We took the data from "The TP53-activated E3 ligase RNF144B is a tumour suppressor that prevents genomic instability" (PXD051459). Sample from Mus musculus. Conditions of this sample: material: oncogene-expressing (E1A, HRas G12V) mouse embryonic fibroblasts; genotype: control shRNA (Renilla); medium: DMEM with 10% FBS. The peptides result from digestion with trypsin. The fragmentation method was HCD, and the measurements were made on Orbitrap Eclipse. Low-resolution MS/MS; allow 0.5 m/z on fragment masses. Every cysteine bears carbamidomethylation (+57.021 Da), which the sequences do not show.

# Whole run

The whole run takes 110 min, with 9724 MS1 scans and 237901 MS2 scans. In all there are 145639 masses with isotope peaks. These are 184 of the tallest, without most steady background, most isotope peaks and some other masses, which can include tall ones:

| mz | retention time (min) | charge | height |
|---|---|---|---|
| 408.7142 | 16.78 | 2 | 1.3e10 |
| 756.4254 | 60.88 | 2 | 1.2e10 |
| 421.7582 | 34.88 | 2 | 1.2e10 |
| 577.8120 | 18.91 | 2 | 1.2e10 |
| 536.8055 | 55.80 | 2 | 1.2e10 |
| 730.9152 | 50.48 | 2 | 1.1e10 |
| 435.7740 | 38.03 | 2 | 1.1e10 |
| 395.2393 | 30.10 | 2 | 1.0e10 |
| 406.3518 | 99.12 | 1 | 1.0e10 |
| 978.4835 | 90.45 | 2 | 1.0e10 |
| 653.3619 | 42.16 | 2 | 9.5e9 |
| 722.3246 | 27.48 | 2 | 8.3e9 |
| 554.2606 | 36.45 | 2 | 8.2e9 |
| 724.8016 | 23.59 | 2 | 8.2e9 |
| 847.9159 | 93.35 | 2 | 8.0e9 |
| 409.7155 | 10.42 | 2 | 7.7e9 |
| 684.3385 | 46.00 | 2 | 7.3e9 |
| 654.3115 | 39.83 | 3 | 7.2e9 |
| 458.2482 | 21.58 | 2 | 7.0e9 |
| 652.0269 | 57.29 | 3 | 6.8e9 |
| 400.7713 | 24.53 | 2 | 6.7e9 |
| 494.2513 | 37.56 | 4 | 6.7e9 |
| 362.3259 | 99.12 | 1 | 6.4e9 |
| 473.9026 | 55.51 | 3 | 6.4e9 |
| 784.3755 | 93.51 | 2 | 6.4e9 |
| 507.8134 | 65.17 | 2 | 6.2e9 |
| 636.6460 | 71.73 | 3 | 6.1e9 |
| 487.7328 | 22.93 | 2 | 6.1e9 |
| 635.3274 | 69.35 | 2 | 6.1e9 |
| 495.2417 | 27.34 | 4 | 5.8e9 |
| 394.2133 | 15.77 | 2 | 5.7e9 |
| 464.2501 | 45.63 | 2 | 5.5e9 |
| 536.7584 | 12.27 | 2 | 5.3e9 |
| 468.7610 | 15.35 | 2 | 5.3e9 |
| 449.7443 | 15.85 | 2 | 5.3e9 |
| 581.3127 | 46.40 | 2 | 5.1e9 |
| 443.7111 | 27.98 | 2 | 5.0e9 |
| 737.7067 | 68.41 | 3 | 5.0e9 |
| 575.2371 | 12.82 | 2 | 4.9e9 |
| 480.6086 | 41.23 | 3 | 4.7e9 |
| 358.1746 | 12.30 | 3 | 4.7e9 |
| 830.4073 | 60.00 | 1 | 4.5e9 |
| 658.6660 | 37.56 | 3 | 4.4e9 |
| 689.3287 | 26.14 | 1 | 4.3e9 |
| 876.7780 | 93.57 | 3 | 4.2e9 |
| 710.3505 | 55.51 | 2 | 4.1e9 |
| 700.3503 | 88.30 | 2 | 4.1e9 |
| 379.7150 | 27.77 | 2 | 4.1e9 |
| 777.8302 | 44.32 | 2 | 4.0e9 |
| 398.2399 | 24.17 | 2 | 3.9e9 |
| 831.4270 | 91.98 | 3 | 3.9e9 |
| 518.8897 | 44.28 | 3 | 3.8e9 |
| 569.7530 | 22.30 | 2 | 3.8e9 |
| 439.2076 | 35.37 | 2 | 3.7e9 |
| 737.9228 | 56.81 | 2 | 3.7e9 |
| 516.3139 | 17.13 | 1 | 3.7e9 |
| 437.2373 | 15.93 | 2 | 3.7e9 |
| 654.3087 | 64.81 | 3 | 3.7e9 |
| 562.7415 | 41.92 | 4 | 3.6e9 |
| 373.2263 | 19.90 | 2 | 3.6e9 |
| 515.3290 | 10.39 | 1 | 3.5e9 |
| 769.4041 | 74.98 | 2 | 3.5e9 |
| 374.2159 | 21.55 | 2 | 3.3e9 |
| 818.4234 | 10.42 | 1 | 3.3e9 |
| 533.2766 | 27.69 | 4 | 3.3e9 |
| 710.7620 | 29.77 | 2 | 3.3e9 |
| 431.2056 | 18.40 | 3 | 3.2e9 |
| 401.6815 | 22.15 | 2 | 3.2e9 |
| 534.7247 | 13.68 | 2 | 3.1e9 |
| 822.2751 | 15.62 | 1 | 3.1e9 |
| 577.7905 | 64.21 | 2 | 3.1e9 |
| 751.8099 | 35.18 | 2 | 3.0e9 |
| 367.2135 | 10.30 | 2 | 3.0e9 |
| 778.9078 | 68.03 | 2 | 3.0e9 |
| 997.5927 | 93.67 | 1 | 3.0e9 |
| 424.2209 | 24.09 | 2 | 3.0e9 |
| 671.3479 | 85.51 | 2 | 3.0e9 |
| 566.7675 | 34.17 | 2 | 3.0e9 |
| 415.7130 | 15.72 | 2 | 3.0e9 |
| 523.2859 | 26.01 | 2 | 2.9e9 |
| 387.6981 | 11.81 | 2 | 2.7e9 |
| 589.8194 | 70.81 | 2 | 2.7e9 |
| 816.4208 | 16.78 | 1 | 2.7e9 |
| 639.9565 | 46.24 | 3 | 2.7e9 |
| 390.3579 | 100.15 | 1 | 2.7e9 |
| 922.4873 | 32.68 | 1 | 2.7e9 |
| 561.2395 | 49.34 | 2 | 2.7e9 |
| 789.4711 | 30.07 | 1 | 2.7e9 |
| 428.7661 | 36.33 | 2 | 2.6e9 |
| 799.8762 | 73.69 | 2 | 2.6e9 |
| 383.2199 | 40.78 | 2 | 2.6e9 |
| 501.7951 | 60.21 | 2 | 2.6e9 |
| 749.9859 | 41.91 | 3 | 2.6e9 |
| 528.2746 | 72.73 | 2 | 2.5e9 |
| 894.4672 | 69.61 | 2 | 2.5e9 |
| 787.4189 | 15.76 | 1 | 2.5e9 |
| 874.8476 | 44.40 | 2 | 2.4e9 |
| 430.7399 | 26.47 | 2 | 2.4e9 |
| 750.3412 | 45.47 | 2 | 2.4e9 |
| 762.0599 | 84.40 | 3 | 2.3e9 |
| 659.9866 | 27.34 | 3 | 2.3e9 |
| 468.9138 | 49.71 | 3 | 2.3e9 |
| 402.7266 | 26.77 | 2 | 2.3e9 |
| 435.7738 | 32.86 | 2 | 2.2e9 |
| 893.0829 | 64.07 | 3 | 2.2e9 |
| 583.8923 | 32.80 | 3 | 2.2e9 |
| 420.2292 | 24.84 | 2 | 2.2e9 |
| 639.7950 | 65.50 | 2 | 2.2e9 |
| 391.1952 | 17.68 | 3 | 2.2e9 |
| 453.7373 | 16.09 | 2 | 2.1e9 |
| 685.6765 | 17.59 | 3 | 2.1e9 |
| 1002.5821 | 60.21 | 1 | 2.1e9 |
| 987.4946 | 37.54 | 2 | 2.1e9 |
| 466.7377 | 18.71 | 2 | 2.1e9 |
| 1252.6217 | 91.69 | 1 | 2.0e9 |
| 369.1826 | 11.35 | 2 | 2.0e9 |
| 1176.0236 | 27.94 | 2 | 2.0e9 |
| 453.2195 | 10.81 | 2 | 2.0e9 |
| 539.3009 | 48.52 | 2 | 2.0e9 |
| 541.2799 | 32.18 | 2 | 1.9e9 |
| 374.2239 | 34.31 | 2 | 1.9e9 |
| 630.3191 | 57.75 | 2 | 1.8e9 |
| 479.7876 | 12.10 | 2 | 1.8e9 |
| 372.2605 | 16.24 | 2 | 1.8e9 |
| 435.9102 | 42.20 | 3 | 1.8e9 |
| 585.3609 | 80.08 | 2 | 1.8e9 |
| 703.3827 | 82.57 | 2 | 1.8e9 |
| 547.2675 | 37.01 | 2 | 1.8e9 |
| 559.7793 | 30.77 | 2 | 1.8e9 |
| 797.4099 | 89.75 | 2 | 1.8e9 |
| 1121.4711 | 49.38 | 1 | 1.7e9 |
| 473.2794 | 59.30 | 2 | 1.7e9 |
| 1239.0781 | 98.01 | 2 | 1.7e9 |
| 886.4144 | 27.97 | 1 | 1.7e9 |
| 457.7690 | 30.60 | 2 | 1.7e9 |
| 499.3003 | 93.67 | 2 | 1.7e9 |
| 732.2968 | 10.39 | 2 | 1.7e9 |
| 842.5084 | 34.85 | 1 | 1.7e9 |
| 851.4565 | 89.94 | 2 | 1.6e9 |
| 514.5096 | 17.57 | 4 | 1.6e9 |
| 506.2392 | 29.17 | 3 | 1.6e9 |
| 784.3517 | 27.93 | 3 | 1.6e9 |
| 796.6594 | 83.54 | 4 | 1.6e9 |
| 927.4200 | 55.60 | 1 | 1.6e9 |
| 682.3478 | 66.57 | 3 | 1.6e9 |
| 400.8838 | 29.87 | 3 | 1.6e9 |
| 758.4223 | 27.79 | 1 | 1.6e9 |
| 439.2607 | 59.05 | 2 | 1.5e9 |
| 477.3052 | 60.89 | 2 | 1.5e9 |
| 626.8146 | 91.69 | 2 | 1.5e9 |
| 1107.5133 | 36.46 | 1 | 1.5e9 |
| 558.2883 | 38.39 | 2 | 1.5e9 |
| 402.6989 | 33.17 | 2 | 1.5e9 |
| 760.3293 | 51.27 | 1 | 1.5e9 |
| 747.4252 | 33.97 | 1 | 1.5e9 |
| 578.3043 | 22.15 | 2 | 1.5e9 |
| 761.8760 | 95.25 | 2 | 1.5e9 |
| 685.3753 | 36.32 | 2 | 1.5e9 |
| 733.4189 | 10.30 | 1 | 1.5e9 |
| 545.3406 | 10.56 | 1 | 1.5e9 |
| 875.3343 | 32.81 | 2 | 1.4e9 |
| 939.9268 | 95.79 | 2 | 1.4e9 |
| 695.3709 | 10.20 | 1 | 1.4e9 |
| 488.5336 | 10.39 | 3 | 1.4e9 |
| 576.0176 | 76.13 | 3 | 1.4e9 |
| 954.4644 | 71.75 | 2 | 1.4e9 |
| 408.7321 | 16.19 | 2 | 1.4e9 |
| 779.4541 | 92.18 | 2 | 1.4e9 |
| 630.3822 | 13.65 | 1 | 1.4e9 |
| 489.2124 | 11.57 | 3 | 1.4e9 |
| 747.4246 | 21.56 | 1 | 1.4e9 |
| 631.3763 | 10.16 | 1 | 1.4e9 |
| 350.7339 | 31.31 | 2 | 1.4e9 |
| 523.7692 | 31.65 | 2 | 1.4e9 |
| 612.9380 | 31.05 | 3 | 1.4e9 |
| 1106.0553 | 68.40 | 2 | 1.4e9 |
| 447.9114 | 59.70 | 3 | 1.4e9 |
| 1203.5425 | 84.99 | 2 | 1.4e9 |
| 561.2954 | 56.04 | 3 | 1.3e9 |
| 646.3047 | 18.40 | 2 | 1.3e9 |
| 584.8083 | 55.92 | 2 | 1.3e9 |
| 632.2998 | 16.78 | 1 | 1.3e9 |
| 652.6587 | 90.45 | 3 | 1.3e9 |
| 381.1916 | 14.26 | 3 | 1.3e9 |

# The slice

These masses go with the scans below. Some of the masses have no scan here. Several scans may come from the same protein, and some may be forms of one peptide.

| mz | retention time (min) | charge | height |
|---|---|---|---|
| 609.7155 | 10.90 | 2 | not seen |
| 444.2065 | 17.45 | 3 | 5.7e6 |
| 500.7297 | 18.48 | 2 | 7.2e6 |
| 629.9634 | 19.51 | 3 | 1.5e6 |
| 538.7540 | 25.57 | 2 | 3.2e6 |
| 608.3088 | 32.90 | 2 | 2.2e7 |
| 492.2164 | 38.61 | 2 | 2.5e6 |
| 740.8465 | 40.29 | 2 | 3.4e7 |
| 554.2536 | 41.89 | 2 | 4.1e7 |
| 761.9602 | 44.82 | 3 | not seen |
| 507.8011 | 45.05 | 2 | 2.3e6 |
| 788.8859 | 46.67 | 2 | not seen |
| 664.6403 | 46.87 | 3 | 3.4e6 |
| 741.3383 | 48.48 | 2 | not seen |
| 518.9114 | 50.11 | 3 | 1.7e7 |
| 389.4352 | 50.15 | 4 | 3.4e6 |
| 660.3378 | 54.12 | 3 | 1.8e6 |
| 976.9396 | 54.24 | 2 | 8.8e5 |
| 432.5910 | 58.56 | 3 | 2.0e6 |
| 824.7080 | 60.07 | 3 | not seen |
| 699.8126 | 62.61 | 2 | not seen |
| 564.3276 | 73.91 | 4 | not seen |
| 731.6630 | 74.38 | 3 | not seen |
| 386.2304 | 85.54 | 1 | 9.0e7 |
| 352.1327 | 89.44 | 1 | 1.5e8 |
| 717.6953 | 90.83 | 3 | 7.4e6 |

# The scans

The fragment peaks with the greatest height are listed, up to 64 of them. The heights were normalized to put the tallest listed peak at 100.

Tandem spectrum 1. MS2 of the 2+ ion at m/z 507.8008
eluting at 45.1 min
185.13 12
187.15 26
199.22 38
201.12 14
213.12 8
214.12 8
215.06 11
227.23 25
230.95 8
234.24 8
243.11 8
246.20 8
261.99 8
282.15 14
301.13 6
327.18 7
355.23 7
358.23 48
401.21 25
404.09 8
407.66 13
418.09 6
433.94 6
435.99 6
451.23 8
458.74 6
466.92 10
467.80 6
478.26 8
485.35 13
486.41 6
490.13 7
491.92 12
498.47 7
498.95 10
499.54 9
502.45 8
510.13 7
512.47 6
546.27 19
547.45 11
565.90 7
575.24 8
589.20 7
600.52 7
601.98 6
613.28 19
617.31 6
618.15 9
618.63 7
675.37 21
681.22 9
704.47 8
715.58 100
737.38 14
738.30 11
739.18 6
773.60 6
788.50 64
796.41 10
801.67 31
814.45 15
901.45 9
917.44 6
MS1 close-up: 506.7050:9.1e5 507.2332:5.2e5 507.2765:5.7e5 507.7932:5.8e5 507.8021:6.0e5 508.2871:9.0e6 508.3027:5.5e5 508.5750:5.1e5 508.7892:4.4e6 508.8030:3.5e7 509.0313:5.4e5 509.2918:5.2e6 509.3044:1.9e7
Explained peaks:
715.58,y7
358.23,y7^2+
814.45,y8 +V
901.45,y9 +S
201.12,b2 +LS
600.52,y6-H2O
282.15,b3-H2O
498.95,p-H2O^2+
Top hit: LSVPASVVSR, highly likely
Protein: a variant or close relative of Ankyrin repeat domain-containing protein 17 (Ankrd17, Q99NH0)

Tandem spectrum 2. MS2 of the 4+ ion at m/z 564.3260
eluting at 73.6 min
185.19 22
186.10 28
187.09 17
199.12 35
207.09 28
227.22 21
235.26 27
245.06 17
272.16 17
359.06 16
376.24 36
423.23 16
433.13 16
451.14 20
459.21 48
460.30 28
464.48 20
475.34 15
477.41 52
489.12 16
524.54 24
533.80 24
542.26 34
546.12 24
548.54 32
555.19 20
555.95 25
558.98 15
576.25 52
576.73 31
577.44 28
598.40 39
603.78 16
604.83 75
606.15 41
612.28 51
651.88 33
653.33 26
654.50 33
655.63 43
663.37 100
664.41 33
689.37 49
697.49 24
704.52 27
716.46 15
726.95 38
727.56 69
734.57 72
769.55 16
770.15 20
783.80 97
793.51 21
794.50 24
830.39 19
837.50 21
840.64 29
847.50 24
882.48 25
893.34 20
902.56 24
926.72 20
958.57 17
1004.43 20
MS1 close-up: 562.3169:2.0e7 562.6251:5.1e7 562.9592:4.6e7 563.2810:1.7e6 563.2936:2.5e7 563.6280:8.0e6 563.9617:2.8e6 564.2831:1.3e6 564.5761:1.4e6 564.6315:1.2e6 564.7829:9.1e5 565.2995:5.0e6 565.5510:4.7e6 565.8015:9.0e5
Explained peaks:
477.41,y4
576.25,y5 +V
689.37,y6 +I
475.34,y8^2+ +FI
433.13,y11^3+ +HLP
423.23,b8^2+
958.57,b9 +I
548.54,b10^2+ +H
604.83,b11^2+ +L
653.33,b12^2+ +P
726.95,b13^2+ +F
783.80,b14^2+ +I
Top hit: RPPPPNSVIHLPFIIVNTSR, highly likely
Protein: Transcription factor Dp-1 (Tfdp1, Q08639)

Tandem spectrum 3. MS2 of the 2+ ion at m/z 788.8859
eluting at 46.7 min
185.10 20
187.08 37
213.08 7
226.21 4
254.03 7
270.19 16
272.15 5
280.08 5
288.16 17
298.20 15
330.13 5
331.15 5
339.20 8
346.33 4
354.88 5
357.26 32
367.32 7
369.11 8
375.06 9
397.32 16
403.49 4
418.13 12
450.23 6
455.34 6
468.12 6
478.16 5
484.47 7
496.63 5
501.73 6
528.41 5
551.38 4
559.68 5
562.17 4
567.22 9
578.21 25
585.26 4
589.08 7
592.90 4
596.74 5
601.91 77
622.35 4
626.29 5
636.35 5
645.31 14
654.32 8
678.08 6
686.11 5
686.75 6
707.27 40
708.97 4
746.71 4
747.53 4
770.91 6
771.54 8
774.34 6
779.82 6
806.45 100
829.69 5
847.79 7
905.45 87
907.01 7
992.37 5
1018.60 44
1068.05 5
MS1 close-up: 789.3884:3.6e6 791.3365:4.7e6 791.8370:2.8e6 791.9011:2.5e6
Explained peaks:
418.13,y4
578.21,y5 +C
707.27,y6 +E
806.45,y7 +V
905.45,y8 +V
1018.60,y9 +L
601.91,y11^2+ +PS
645.31,y12^2+ +S
187.08,b2 +SV
288.16,b3 +T
375.06,b4 +S
771.54,b8
270.19,b3-H2O
357.26,b4-H2O
654.32,b7-H2O
Top hit: SVTSPSLVVECGGER, almost certain
Protein: Myoferlin (Myof, Q69ZN7)

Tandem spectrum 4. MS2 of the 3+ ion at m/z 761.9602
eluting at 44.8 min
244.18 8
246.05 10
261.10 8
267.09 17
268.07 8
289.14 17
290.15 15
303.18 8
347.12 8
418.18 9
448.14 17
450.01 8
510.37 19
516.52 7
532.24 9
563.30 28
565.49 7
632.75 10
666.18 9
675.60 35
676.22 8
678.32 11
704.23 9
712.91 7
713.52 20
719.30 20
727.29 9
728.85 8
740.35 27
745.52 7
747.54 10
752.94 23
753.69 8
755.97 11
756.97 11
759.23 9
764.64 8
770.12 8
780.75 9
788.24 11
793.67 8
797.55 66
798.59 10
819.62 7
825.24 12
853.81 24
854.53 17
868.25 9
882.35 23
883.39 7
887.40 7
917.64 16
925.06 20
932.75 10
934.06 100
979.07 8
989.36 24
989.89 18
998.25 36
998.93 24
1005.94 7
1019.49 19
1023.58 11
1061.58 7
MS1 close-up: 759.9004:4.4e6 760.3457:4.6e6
Explained peaks:
448.14,y3 +CLR
563.30,y4 +N[Deamidated]
678.32,y5 +D
825.24,y6 +F
882.35,y7 +G
1019.49,y8 +H
510.37,y8^2+
675.60,y11^2+ +SDE
740.35,y12^2+ +E
797.55,y13^2+ +N
853.81,y14^2+ +L
934.06,y15^2+ +C
998.25,y16^2+ +E
666.18,y16^3+
289.14,b3 +AGC
418.18,b4 +E
261.10,a3
788.24,b7-NH3 or y13-H2O^2+
755.97,p-H2O^3+
883.39,y7 M+1
Top hit: AGCECLNESDEHGFDN[Deamidated]CLR, highly likely
Protein: Thioredoxin-like protein 1 (Txnl1, Q8CDN6)

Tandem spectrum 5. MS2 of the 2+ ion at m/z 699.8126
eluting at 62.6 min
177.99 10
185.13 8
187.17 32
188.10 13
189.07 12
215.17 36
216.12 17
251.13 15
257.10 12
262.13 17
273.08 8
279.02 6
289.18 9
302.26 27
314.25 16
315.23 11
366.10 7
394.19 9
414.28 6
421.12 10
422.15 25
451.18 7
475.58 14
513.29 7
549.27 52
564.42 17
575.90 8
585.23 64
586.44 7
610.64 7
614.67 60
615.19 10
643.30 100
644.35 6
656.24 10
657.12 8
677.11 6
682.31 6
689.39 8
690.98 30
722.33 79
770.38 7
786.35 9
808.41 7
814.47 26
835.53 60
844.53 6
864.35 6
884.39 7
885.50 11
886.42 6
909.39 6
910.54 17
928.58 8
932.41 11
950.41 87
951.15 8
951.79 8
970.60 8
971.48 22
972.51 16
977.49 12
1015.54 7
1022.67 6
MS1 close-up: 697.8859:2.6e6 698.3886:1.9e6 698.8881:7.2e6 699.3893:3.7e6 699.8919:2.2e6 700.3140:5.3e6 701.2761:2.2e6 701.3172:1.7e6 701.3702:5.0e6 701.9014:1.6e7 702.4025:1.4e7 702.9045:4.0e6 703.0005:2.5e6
Explained peaks:
262.13,y2 +DK
422.15,y3 +C
585.23,y4 +Y
722.33,y5 +H
835.53,y6 +L
950.41,y7 +D
549.27,y8^2+ +F
614.67,y9^2+ +M
643.30,y10^2+ +G
302.26,b3 +LGM
564.42,b5 +FD
814.47,b7 +LH
977.49,b8 +Y
932.41,y7-H2O
690.98,p-H2O^2+
Top hit: LGMFDLHYCDK, almost certain
Protein: Alpha-1-antiproteinase (SERPINA1, P34955, Bos taurus), a common contaminant

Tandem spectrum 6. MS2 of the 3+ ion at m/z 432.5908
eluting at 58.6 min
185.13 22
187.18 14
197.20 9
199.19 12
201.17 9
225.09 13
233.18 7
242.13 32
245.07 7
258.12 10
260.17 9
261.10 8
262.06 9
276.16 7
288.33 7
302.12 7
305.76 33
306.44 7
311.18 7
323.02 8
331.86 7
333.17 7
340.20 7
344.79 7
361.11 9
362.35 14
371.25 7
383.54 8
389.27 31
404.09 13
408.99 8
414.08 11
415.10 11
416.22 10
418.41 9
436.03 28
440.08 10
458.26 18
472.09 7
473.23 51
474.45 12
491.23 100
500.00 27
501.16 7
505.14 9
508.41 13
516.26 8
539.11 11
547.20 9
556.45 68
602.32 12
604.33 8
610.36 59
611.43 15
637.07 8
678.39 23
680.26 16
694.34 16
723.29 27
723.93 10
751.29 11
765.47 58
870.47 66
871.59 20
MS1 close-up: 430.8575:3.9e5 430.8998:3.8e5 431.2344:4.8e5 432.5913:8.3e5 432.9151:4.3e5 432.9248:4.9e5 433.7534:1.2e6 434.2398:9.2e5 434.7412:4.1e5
Explained peaks:
288.33,y2 +LR
416.22,y3 +Q
473.23,y4 +G
610.36,y5 +H
305.76,y5^2+
723.29,y6 +L
362.35,y6^2+
242.13,y6^3+
870.47,y7 +F
436.03,y7^2+
500.00,y8^2+ +Q
556.45,y9^2+ +I
185.13,b2 +AI
611.43,y5 M+1
871.59,y7 M+1
Top hit: AIIQFLHGQLR, almost certain
Protein: Small glutamine-rich tetratricopeptide repeat-containing protein alpha (Sgta, Q8BJU0)

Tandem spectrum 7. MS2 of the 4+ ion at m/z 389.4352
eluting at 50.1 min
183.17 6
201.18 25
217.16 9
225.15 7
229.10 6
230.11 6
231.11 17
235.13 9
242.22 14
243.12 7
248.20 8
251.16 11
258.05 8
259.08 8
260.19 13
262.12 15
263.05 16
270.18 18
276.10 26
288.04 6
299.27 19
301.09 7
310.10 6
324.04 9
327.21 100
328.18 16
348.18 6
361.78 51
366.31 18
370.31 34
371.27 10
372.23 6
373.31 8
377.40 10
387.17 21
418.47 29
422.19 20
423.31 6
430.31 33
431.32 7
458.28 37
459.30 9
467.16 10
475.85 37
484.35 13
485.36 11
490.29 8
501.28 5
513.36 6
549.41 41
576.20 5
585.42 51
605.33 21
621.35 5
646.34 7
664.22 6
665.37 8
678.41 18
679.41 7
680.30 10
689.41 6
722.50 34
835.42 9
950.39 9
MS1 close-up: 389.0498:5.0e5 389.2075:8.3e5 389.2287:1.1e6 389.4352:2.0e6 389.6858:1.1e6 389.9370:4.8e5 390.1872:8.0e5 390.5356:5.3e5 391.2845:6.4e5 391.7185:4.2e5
Compared with scan 5, the neutral mass is about 156.10 Da heavier. The peaks in common include scan 5's y2, y3, y4, y5, y6, y7 and y8^2+. Moved by the same mass: that scan's b3 to 458.28 (b4 here).
Explained peaks:
262.12,y2 +DK
422.19,y3 +C
585.42,y4 +Y
722.50,y5 +H
361.78,y5^2+
835.42,y6 +L
418.47,y6^2+
950.39,y7 +D
475.85,y7^2+
549.41,y8^2+ +F
270.18,b2 +RL
327.21,b3 +G
458.28,b4 +M
605.33,b5 +F
310.10,b3-NH3
242.22,a2
299.27,a3
430.31,a4
423.31,y3 M+1
459.30,b4 M+1
Top hit: RLGMFDLHYCDK, almost certain
Protein: Alpha-1-antiproteinase (SERPINA1, P34955, Bos taurus), a common contaminant

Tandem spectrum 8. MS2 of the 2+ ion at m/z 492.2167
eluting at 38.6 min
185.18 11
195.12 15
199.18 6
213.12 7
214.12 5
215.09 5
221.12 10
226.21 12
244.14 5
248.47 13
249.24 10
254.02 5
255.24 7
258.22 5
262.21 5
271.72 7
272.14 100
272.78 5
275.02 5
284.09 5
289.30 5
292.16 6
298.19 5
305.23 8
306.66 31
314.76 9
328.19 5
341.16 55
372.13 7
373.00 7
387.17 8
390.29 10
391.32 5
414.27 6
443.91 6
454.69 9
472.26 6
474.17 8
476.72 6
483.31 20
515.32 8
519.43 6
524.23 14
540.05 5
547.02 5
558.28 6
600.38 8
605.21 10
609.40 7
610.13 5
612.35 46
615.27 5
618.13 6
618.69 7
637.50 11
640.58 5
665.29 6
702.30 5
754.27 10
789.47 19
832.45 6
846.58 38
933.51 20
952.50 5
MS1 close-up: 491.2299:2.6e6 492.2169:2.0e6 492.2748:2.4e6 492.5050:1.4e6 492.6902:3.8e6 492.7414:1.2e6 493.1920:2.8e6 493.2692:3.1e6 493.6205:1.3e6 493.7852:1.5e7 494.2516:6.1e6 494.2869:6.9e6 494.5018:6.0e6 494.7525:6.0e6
Explained peaks:
272.14,y2 +PR
387.17,y3 +D
515.32,y4 +Q
612.35,y5 +P
306.66,y5^2+
372.13,b3 +[Gln->pyro-Glu]-QEM
255.24,y2-NH3
213.12,a2
483.31,p-H2O^2+
Top hit: [Gln->pyro-Glu]-QEMPQDPR, highly likely
Protein: Small glutamine-rich tetratricopeptide repeat-containing protein alpha (Sgta, Q8BJU0)

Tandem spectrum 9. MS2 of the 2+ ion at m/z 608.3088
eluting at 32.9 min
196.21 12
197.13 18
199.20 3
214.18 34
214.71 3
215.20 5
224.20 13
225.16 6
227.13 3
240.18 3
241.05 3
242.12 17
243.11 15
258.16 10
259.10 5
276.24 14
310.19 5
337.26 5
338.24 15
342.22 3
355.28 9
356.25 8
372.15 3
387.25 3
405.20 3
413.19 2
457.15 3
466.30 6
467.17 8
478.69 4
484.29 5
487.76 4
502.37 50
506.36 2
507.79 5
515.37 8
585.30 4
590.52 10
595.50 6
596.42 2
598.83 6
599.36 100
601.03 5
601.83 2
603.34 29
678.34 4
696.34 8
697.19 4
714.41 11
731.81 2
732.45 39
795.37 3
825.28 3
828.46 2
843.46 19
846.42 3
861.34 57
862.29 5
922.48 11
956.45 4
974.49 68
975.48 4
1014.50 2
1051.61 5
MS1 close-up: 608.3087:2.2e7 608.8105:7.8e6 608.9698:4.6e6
Explained peaks:
276.24,y2 +EK
405.20,y3 +E
502.37,y4 +P
603.34,y5 +T
732.45,y6 +E
861.34,y7 +E
974.49,y8 +L
487.76,y8^2+
242.12,b2 +QL
355.28,b3 +L
714.41,b6 +EET
258.16,y2-H2O
387.25,y3-H2O
843.46,y7-H2O
956.45,y8-H2O
224.20,b2-H2O
337.26,b3-H2O
338.24,b3-NH3
466.30,b4-H2O
696.34,b6-H2O
922.48,b8-H2O
1051.61,b9-H2O
214.18,a2
599.36,p-H2O^2+
697.19,b6-H2O M+1
862.29,y7 M+1
975.48,y8 M+1
Top hit: QLLEETPEEK, almost certain
Protein: Platelet-activating factor acetylhydrolase IB subunit alpha2 (Pafah1b2, Q61206)

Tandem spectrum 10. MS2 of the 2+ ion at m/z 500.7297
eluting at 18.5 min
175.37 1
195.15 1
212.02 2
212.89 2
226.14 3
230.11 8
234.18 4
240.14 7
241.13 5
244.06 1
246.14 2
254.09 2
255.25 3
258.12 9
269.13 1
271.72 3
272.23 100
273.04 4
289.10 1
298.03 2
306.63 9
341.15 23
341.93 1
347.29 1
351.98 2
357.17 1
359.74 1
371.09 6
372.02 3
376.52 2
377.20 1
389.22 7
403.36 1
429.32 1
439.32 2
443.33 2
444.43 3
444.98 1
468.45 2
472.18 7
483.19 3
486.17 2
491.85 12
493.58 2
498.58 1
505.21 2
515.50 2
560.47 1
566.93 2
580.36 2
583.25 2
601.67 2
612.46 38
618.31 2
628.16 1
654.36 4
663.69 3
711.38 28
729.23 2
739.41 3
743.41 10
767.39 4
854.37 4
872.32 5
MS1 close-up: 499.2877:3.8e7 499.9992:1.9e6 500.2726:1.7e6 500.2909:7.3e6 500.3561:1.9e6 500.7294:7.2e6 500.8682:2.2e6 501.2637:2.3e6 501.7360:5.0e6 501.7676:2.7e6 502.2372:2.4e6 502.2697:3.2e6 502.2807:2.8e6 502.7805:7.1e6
Compared with scan 8, this peptide measures about 17.03 Da heavier. Shared peaks include scan 8's y2, y5 and y5^2+. Moved by the same mass: scan 8's b3 to 389.22.
Explained peaks:
272.23,y2 +PR
612.46,y5 +PQD
306.63,y5^2+
743.41,y6 +M
258.12,b2 +QE
389.22,b3 +M
255.25,y2-NH3
854.37,y7-H2O
240.14,b2-H2O
711.38,b6-H2O
230.11,a2
491.85,p-H2O^2+
Top hit: QEMPQDPR, almost certain
Protein: Small glutamine-rich tetratricopeptide repeat-containing protein alpha (Sgta, Q8BJU0)

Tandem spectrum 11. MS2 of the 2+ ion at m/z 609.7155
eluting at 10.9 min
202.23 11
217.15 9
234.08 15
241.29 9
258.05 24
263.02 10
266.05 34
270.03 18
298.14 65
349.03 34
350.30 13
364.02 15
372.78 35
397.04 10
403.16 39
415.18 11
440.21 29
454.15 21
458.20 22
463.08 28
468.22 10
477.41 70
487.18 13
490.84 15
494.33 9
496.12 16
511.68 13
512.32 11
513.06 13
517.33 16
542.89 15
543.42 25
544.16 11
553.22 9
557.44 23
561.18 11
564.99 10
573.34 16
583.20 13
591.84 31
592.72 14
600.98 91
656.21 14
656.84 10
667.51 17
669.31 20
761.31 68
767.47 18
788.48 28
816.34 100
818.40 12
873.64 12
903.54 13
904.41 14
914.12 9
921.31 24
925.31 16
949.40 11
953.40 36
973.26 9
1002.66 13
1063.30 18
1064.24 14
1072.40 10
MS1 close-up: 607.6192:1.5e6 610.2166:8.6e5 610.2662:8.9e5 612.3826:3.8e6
Explained peaks:
266.05,y2 +CS
403.16,y3 +H
761.31,y7
921.31,y8 +C
298.14,b2 +HC
458.20,b3 +C
669.31,b6 +PGG
816.34,b7 +F
953.40,b8 +H
477.41,b8^2+
440.21,b3-H2O
600.98,p-H2O^2+
Top hit: HCCPGGFHCS, almost certain
Protein: Progranulin (Grn, P28798)

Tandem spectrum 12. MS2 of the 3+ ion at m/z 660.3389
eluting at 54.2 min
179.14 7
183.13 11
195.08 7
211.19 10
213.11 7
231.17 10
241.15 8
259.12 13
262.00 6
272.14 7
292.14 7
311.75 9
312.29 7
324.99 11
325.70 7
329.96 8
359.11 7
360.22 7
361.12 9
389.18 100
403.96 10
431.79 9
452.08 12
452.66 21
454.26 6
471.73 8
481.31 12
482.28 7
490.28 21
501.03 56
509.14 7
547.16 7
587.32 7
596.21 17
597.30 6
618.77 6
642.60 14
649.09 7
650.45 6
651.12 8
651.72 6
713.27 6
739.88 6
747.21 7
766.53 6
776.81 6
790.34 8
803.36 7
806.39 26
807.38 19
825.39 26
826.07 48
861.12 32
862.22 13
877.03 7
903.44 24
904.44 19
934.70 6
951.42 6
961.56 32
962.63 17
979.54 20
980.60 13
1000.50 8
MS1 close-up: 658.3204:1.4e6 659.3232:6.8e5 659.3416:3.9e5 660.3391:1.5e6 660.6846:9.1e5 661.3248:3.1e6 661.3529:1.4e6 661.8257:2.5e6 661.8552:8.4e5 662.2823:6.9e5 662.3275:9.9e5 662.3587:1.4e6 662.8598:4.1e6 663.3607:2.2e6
Explained peaks:
389.18,y3 +TIR
490.28,y4 +T
806.39,y7 +QTS
803.36,y14^2+
501.03,b8^2+
587.32,b10^2+ +GD
903.44,b16^2+ or y8-H2O
Top hit: LEMQFRVPGDQTSTTIR, almost certain
Protein: Tenascin (Tnc, Q80YX1)

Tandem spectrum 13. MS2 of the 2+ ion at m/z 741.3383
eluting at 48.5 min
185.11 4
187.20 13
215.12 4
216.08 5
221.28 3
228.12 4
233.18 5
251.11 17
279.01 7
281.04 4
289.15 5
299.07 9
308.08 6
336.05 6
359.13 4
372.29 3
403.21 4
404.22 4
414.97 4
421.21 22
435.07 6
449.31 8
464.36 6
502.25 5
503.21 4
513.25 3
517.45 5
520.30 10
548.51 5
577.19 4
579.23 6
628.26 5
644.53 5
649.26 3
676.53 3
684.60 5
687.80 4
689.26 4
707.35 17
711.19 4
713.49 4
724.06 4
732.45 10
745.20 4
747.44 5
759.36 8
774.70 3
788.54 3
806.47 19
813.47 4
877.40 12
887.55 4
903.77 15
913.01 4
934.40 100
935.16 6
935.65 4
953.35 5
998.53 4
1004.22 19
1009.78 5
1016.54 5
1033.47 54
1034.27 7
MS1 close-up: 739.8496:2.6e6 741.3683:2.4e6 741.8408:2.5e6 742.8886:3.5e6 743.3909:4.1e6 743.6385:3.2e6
Explained peaks:
464.36,y3 +CER
579.23,y4 +D
707.35,y5 +Q
806.47,y6 +V
877.40,y7 +A
934.40,y8 +G
1033.47,y9 +V
449.31,b4
548.51,b5 +V
676.53,b7 +GA
689.26,y5-H2O
1016.54,y9-NH3
421.21,a4
520.30,a5
732.45,p-H2O^2+
Top hit: LGN[Deamidated]YVGAVQDCER, highly likely
Protein: Small glutamine-rich tetratricopeptide repeat-containing protein alpha (Sgta, Q8BJU0)

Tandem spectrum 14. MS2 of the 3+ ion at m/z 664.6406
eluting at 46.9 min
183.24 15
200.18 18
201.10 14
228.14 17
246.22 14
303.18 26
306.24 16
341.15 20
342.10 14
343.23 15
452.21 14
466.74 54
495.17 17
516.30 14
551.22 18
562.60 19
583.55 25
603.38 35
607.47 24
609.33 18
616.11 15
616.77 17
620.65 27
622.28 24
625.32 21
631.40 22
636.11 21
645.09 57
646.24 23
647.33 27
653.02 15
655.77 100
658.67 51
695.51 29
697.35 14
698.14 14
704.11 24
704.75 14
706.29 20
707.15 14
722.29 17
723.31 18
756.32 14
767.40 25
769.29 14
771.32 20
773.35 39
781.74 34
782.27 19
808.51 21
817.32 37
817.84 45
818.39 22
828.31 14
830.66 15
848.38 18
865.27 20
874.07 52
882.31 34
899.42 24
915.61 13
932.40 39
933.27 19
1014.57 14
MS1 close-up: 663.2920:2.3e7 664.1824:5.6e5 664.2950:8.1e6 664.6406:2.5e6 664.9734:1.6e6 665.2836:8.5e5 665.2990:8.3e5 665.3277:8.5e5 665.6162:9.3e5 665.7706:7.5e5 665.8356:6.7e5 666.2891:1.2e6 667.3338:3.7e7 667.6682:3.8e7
Explained peaks:
246.22,y2 +VK
848.38,y8
817.32,y15^2+
583.55,y16^3+ +D
932.40,b8
466.74,b8^2+
516.30,b9^2+ +V
874.07,b16^2+
828.31,b7-NH3
933.27,b8 M+1
Top hit: EDDKNQDSVIN[Deamidated]GTEAEVK, about even
Protein: Striatin (Strn, O55106), if the peptide is right

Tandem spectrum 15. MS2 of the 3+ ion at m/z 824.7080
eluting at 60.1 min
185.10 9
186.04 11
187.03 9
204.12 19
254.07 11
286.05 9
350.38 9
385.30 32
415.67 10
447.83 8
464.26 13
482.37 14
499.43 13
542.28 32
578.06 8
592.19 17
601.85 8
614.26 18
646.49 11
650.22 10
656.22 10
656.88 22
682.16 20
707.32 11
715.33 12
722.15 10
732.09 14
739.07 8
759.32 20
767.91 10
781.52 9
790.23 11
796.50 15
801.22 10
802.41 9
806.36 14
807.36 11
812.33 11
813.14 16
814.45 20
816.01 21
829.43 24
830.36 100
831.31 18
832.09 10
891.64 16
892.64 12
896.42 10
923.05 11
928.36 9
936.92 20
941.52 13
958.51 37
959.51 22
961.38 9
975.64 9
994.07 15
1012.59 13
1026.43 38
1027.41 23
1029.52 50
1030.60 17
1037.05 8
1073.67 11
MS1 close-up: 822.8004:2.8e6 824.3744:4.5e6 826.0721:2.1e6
Explained peaks:
385.30,y3 +PLR
499.43,y4 +N
614.26,y5 +D
715.33,y6 +T
829.43,y7 +N
958.51,y8 +E
1029.52,y9 +A
759.32,b6
830.36,b7 +A
464.26,b8^2+ +P
1026.43,b9 +V
542.28,b10^2+ +G
656.22,b12^2+ +VE
831.31,b7 M+1
959.51,y8 M+1
1027.41,b9 M+1
1030.60,y9 M+1
Top hit: RNEDDEAPVGVEMAENTDNPLR with an M+1 precursor, almost certain
Protein: Zinc finger MYM-type protein 4 (Zmym4, A2A791)

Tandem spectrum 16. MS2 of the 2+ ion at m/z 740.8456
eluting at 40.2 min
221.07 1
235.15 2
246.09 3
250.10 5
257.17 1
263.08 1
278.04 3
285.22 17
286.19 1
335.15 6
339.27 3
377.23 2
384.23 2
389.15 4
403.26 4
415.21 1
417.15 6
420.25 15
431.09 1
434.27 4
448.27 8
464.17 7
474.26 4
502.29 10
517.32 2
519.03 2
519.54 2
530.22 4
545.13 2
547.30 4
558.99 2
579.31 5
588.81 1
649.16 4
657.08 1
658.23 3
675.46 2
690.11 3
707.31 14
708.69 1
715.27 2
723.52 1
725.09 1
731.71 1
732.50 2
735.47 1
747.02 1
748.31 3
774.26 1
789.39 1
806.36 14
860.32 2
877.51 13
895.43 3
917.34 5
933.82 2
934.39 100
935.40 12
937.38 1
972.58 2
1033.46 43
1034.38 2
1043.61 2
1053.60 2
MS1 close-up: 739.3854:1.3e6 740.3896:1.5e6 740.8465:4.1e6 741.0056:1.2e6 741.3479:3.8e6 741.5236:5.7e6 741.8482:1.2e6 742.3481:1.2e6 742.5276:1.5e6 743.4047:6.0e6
Against scan 13, this peptide measures about 0.99 Da lighter. The peaks in common include that scan's y3, y4, y5, y6, y7, y8 and y9.
Explained peaks:
464.17,y3 +CER
579.31,y4 +D
707.31,y5 +Q
806.36,y6 +V
877.51,y7 +A
934.39,y8 +G
1033.46,y9 +V
517.32,y9^2+
285.22,b3 +LGN
448.27,b4 +Y
547.30,b5 +V
917.34,y8-NH3
530.22,b5-NH3
420.25,a4
935.40,y8 M+1
1034.38,y9 M+1
Top hit: LGNYVGAVQDCER, almost certain
Protein: Small glutamine-rich tetratricopeptide repeat-containing protein alpha (Sgta, Q8BJU0)

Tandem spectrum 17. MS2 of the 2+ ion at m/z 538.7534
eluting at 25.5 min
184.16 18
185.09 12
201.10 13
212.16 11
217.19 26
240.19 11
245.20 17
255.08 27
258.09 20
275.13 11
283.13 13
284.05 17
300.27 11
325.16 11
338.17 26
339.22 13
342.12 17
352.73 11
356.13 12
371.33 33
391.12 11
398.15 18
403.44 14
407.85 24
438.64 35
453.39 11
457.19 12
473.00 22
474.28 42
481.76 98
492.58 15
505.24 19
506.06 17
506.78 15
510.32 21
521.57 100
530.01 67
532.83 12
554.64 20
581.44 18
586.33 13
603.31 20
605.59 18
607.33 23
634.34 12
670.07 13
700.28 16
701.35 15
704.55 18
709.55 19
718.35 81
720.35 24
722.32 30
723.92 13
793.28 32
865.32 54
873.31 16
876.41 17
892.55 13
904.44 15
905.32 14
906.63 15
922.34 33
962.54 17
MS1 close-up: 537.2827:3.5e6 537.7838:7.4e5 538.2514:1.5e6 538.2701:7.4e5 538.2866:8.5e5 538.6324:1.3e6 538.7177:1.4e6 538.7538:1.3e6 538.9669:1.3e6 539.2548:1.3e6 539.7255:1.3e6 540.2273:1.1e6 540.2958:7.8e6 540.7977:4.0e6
Explained peaks:
275.13,y2 +QK
474.28,y4 +AQ
603.31,y5 +E
718.35,y6 +D
865.32,y7 +F
962.54,y8 +P
481.76,y8^2+
212.16,b2 +NP
342.12,b3-NH3
457.19,b4-NH3
184.16,a2
586.33,y5-NH3 or b5-NH3
530.01,p-H2O^2+
Top hit: NPFDEAQQK, almost certain
Protein: Ribosomal oxygenase 2 (Riox2, Q8CD15)

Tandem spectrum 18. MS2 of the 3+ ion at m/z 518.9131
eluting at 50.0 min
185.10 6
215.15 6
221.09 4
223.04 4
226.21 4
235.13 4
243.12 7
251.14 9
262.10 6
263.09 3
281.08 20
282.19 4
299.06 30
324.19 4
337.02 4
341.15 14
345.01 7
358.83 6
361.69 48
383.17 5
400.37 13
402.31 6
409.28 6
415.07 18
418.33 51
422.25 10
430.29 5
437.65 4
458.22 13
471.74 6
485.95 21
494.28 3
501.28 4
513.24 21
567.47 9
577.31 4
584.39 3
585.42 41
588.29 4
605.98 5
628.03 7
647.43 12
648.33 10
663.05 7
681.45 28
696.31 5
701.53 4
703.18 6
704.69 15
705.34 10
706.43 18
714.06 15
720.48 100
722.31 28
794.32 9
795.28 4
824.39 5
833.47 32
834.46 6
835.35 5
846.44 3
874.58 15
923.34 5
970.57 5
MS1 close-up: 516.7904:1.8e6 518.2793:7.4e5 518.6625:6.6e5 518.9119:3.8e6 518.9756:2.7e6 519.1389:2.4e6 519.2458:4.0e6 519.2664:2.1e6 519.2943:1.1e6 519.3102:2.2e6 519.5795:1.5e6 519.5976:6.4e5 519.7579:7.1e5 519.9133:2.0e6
Same neutral mass as scan 7, in a different charge state and at about the same time. The peaks in common include scan 7's b4, y2, y3, y4, y5, y5^2+ and y6^2+.
Explained peaks:
262.10,y2 +DK
422.25,y3 +C
585.42,y4 +Y
722.31,y5 +H
361.69,y5^2+
418.33,y6^2+ +L
458.22,b4
720.48,b6 +FD
833.47,b7 +L
970.57,b8 +H
485.95,b8^2+
567.47,b9^2+ +Y
647.43,b10^2+ +C
704.69,b11^2+ +D
299.06,a3
513.24,p-H2O^3+
834.46,b7 M+1
Top hit: RLGMFDLHYCDK, almost certain
Protein: Alpha-1-antiproteinase (SERPINA1, P34955, Bos taurus), a common contaminant

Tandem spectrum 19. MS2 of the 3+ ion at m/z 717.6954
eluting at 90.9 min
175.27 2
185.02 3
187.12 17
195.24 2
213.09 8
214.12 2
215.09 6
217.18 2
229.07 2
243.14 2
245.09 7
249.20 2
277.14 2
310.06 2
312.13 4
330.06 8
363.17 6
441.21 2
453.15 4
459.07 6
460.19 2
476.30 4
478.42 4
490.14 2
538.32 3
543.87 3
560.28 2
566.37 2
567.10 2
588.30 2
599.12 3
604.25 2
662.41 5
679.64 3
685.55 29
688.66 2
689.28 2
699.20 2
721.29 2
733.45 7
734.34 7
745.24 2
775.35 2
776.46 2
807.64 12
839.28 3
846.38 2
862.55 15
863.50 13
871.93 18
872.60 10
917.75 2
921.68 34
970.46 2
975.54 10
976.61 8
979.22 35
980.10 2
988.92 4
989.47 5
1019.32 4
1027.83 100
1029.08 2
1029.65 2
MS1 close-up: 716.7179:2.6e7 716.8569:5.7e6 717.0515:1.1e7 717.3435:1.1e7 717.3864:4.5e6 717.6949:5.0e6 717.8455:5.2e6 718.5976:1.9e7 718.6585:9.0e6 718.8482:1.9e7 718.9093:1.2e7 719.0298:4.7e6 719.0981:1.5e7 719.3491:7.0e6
Explained peaks:
175.27,y1 +R
453.15,y3 +YD
839.28,y6 +CIL
807.64,y12^2+
871.93,y13^2+ +E
921.68,y14^2+ +V
979.22,y15^2+ +D
1027.83,y16^2+ +P
310.06,b3 +PPD
538.32,b5 +VE
478.42,b8^2+ +FNR
988.92,b16^2+
662.41,y5-NH3
685.55,y16^3+ or b6
Top hit: PPDVEFNRPFLCILYDR, almost certain
Protein: Alpha-1-antiproteinase (SERPINA1, P34955, Bos taurus), a common contaminant

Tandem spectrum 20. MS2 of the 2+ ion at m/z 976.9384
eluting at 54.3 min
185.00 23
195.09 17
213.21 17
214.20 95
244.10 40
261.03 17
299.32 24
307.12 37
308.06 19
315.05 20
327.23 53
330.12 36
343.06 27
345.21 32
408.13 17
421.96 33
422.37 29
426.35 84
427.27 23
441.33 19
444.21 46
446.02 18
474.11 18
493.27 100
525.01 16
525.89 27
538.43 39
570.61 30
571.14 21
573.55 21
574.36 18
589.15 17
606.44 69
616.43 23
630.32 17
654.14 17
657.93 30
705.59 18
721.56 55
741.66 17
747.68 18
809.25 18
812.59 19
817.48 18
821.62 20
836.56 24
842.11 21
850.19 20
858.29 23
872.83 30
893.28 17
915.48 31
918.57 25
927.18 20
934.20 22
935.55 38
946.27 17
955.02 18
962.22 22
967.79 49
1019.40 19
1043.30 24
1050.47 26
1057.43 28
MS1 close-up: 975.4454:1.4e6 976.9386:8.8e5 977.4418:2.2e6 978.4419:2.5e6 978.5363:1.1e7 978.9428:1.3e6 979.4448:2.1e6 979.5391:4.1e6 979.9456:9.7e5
Explained peaks:
307.12,y2 +CK
421.96,y3 +D
493.27,y4 +A
606.44,y5 +L
721.56,y6 +D
935.55,y8 +TL
1050.47,y9 +D
525.89,y9^2+
214.20,b2 +VN
343.06,b3 +E
444.21,b4 +T
817.48,y7-NH3
426.35,b4-H2O
918.57,y8-NH3 or y17-H2O^2+
967.79,p-H2O^2+
Top hit: VNETVESGSDTLDLADCK, almost certain
Protein: Leucine-rich repeat-containing protein 20 (Lrrc20, Q8CI70)

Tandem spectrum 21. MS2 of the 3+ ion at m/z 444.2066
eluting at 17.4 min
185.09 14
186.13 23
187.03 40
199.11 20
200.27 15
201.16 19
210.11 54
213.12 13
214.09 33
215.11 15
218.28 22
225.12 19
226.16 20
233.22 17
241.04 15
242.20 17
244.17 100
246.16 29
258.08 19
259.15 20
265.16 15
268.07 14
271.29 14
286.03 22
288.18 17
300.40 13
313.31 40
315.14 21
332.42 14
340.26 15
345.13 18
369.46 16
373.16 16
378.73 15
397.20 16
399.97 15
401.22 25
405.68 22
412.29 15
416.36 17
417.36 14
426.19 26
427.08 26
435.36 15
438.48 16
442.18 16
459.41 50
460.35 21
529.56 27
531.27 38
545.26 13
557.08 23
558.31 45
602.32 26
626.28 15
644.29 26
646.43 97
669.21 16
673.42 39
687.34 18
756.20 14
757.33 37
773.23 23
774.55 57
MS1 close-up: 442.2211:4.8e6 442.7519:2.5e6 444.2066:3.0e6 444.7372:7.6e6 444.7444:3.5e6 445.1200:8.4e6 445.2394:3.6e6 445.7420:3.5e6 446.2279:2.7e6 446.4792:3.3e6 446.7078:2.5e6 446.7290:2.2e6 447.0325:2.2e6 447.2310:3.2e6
Explained peaks:
246.16,y2 +VK
345.13,y3 +V
459.41,y4 +N
558.31,y5 +V
687.34,y6 +E
774.55,y7 +S
340.26,b3 +DSH
397.20,b4 +G
199.11,b4^2+
557.08,b5 +C
644.29,b6 +S
773.23,b7 +E
185.09,b2-H2O
438.48,p-H2O^3+
Top hit: DSHGCSEVNVVK, almost certain
Protein: AN1-type zinc finger protein 1 (Zfand1, Q8BFR6)

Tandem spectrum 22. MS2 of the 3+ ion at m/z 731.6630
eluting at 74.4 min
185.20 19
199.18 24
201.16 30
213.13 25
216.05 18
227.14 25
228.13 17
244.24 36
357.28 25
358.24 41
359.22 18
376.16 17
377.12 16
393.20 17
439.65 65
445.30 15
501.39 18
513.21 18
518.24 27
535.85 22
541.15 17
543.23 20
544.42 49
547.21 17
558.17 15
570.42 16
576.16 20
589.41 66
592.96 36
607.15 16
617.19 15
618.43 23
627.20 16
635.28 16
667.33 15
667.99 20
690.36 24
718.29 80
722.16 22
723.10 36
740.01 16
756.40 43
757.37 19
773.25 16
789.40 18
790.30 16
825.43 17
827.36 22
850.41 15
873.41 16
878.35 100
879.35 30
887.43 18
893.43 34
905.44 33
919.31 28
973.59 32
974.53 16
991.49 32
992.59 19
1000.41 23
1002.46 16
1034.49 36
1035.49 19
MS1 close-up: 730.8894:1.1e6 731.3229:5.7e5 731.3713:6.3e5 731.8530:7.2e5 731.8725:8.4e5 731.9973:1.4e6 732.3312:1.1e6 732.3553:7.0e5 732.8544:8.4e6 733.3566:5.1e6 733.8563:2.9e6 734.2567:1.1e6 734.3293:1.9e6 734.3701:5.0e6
Explained peaks:
244.24,y2 +PK
358.24,y3 +N
518.24,y4 +C
589.41,y5 +A
718.29,y6 +E
878.35,y7 +C
991.49,y8 +L
827.36,y14^2+
393.20,b3 +YND
905.44,b7
1002.46,b8 +P
227.14,y2-NH3
376.16,b3-NH3
635.28,b5-H2O
887.43,b7-H2O
592.96,b10-H2O^2+
879.35,y7 M+1
992.59,y8 M+1
Top hit: YNDFLHDPLSLCEACNPK, almost certain
Protein: Putative phospholipase B-like 2 (Plbd2, Q3TCN2)

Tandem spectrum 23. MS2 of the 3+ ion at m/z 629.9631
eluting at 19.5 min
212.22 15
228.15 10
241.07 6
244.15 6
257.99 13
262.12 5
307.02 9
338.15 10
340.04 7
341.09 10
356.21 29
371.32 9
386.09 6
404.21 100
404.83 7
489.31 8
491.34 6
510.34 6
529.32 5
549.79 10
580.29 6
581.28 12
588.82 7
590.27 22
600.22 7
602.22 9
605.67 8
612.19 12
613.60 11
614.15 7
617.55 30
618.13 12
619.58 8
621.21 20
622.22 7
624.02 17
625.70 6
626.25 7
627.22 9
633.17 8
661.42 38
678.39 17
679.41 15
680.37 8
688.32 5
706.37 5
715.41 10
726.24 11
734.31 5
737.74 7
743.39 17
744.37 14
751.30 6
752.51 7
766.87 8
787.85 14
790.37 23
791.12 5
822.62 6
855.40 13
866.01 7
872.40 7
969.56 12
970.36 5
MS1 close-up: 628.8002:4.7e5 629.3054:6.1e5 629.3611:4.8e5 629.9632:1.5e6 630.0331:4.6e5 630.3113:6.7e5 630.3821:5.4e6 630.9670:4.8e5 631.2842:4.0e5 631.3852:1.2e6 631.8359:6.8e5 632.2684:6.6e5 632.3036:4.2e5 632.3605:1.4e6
Explained peaks:
307.02,y2 +CK
404.21,y3 +P
590.27,y5 +SV
661.42,y6 +A
790.37,y7 +E
766.87,y14^2+
228.15,b2 +KV
356.21,b3 +Q
726.24,b7
855.40,b8 +E
969.56,b9 +N
549.79,b10^2+ +E
338.15,b3-H2O
624.02,p-H2O^3+
Top hit: KVQPTGDENEEASVPCK, almost certain
Protein: Ribosomal oxygenase 2 (Riox2, Q8CD15)

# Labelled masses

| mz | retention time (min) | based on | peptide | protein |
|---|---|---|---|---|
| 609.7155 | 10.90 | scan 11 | HCCPGGFHCS | Grn |
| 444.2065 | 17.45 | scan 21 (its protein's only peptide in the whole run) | DSHGCSEVNVVK | Zfand1 (rests on one peptide) |
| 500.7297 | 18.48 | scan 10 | QEMPQDPR | Sgta |
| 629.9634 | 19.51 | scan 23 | KVQPTGDENEEASVPCK | Riox2 |
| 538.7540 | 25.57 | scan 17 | NPFDEAQQK | Riox2 |
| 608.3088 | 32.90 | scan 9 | QLLEETPEEK | Pafah1b2 |
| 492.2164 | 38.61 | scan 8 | [Gln->pyro-Glu]-QEMPQDPR | Sgta |
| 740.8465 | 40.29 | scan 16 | LGNYVGAVQDCER | Sgta |
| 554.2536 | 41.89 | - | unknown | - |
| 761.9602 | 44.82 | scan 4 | AGCECLNESDEHGFDN[Deamidated]CLR | Txnl1 |
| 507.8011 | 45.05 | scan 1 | LSVPASVVSR | a variant or close relative of Ankrd17 |
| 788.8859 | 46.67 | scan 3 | SVTSPSLVVECGGER | Myof |
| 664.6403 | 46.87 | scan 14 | EDDKNQDSVIN[Deamidated]GTEAEVK (uncertain) | Strn, if the peptide is right |
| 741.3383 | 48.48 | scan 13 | LGN[Deamidated]YVGAVQDCER | Sgta |
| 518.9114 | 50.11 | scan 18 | RLGMFDLHYCDK | SERPINA1 of Bos taurus, a contaminant |
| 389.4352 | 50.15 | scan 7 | RLGMFDLHYCDK | SERPINA1 of Bos taurus, a contaminant |
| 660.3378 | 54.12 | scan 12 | LEMQFRVPGDQTSTTIR | Tnc |
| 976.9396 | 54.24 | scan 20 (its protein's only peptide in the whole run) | VNETVESGSDTLDLADCK | Lrrc20 (rests on one peptide) |
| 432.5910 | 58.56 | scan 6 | AIIQFLHGQLR | Sgta |
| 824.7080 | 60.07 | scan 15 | RNEDDEAPVGVEMAENTDNPLR with an M+1 precursor | Zmym4 |
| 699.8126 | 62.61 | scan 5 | LGMFDLHYCDK | SERPINA1 of Bos taurus, a contaminant |
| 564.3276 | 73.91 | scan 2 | RPPPPNSVIHLPFIIVNTSR | Tfdp1 |
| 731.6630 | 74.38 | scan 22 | YNDFLHDPLSLCEACNPK | Plbd2 |
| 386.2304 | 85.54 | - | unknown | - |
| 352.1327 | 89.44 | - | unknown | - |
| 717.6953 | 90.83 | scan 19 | PPDVEFNRPFLCILYDR | SERPINA1 of Bos taurus, a contaminant |

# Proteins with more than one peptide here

- Scans 5, 7, 18 and 19: 3 peptides of Alpha-1-antiproteinase (SERPINA1, P34955, Bos taurus), a common contaminant. These scans cover residues 245-256 and 383-399 of its 416 residues.
- Scans 6, 8, 10, 13 and 16: 3 peptides of Small glutamine-rich tetratricopeptide repeat-containing protein alpha (Sgta, Q8BJU0). These scans cover residues 10-20, 70-77 and 139-151 of its 315 residues.
- Scans 17 and 23: 2 peptides of Ribosomal oxygenase 2 (Riox2, Q8CD15). These scans cover residues 4-20 and 381-389 of its 465 residues.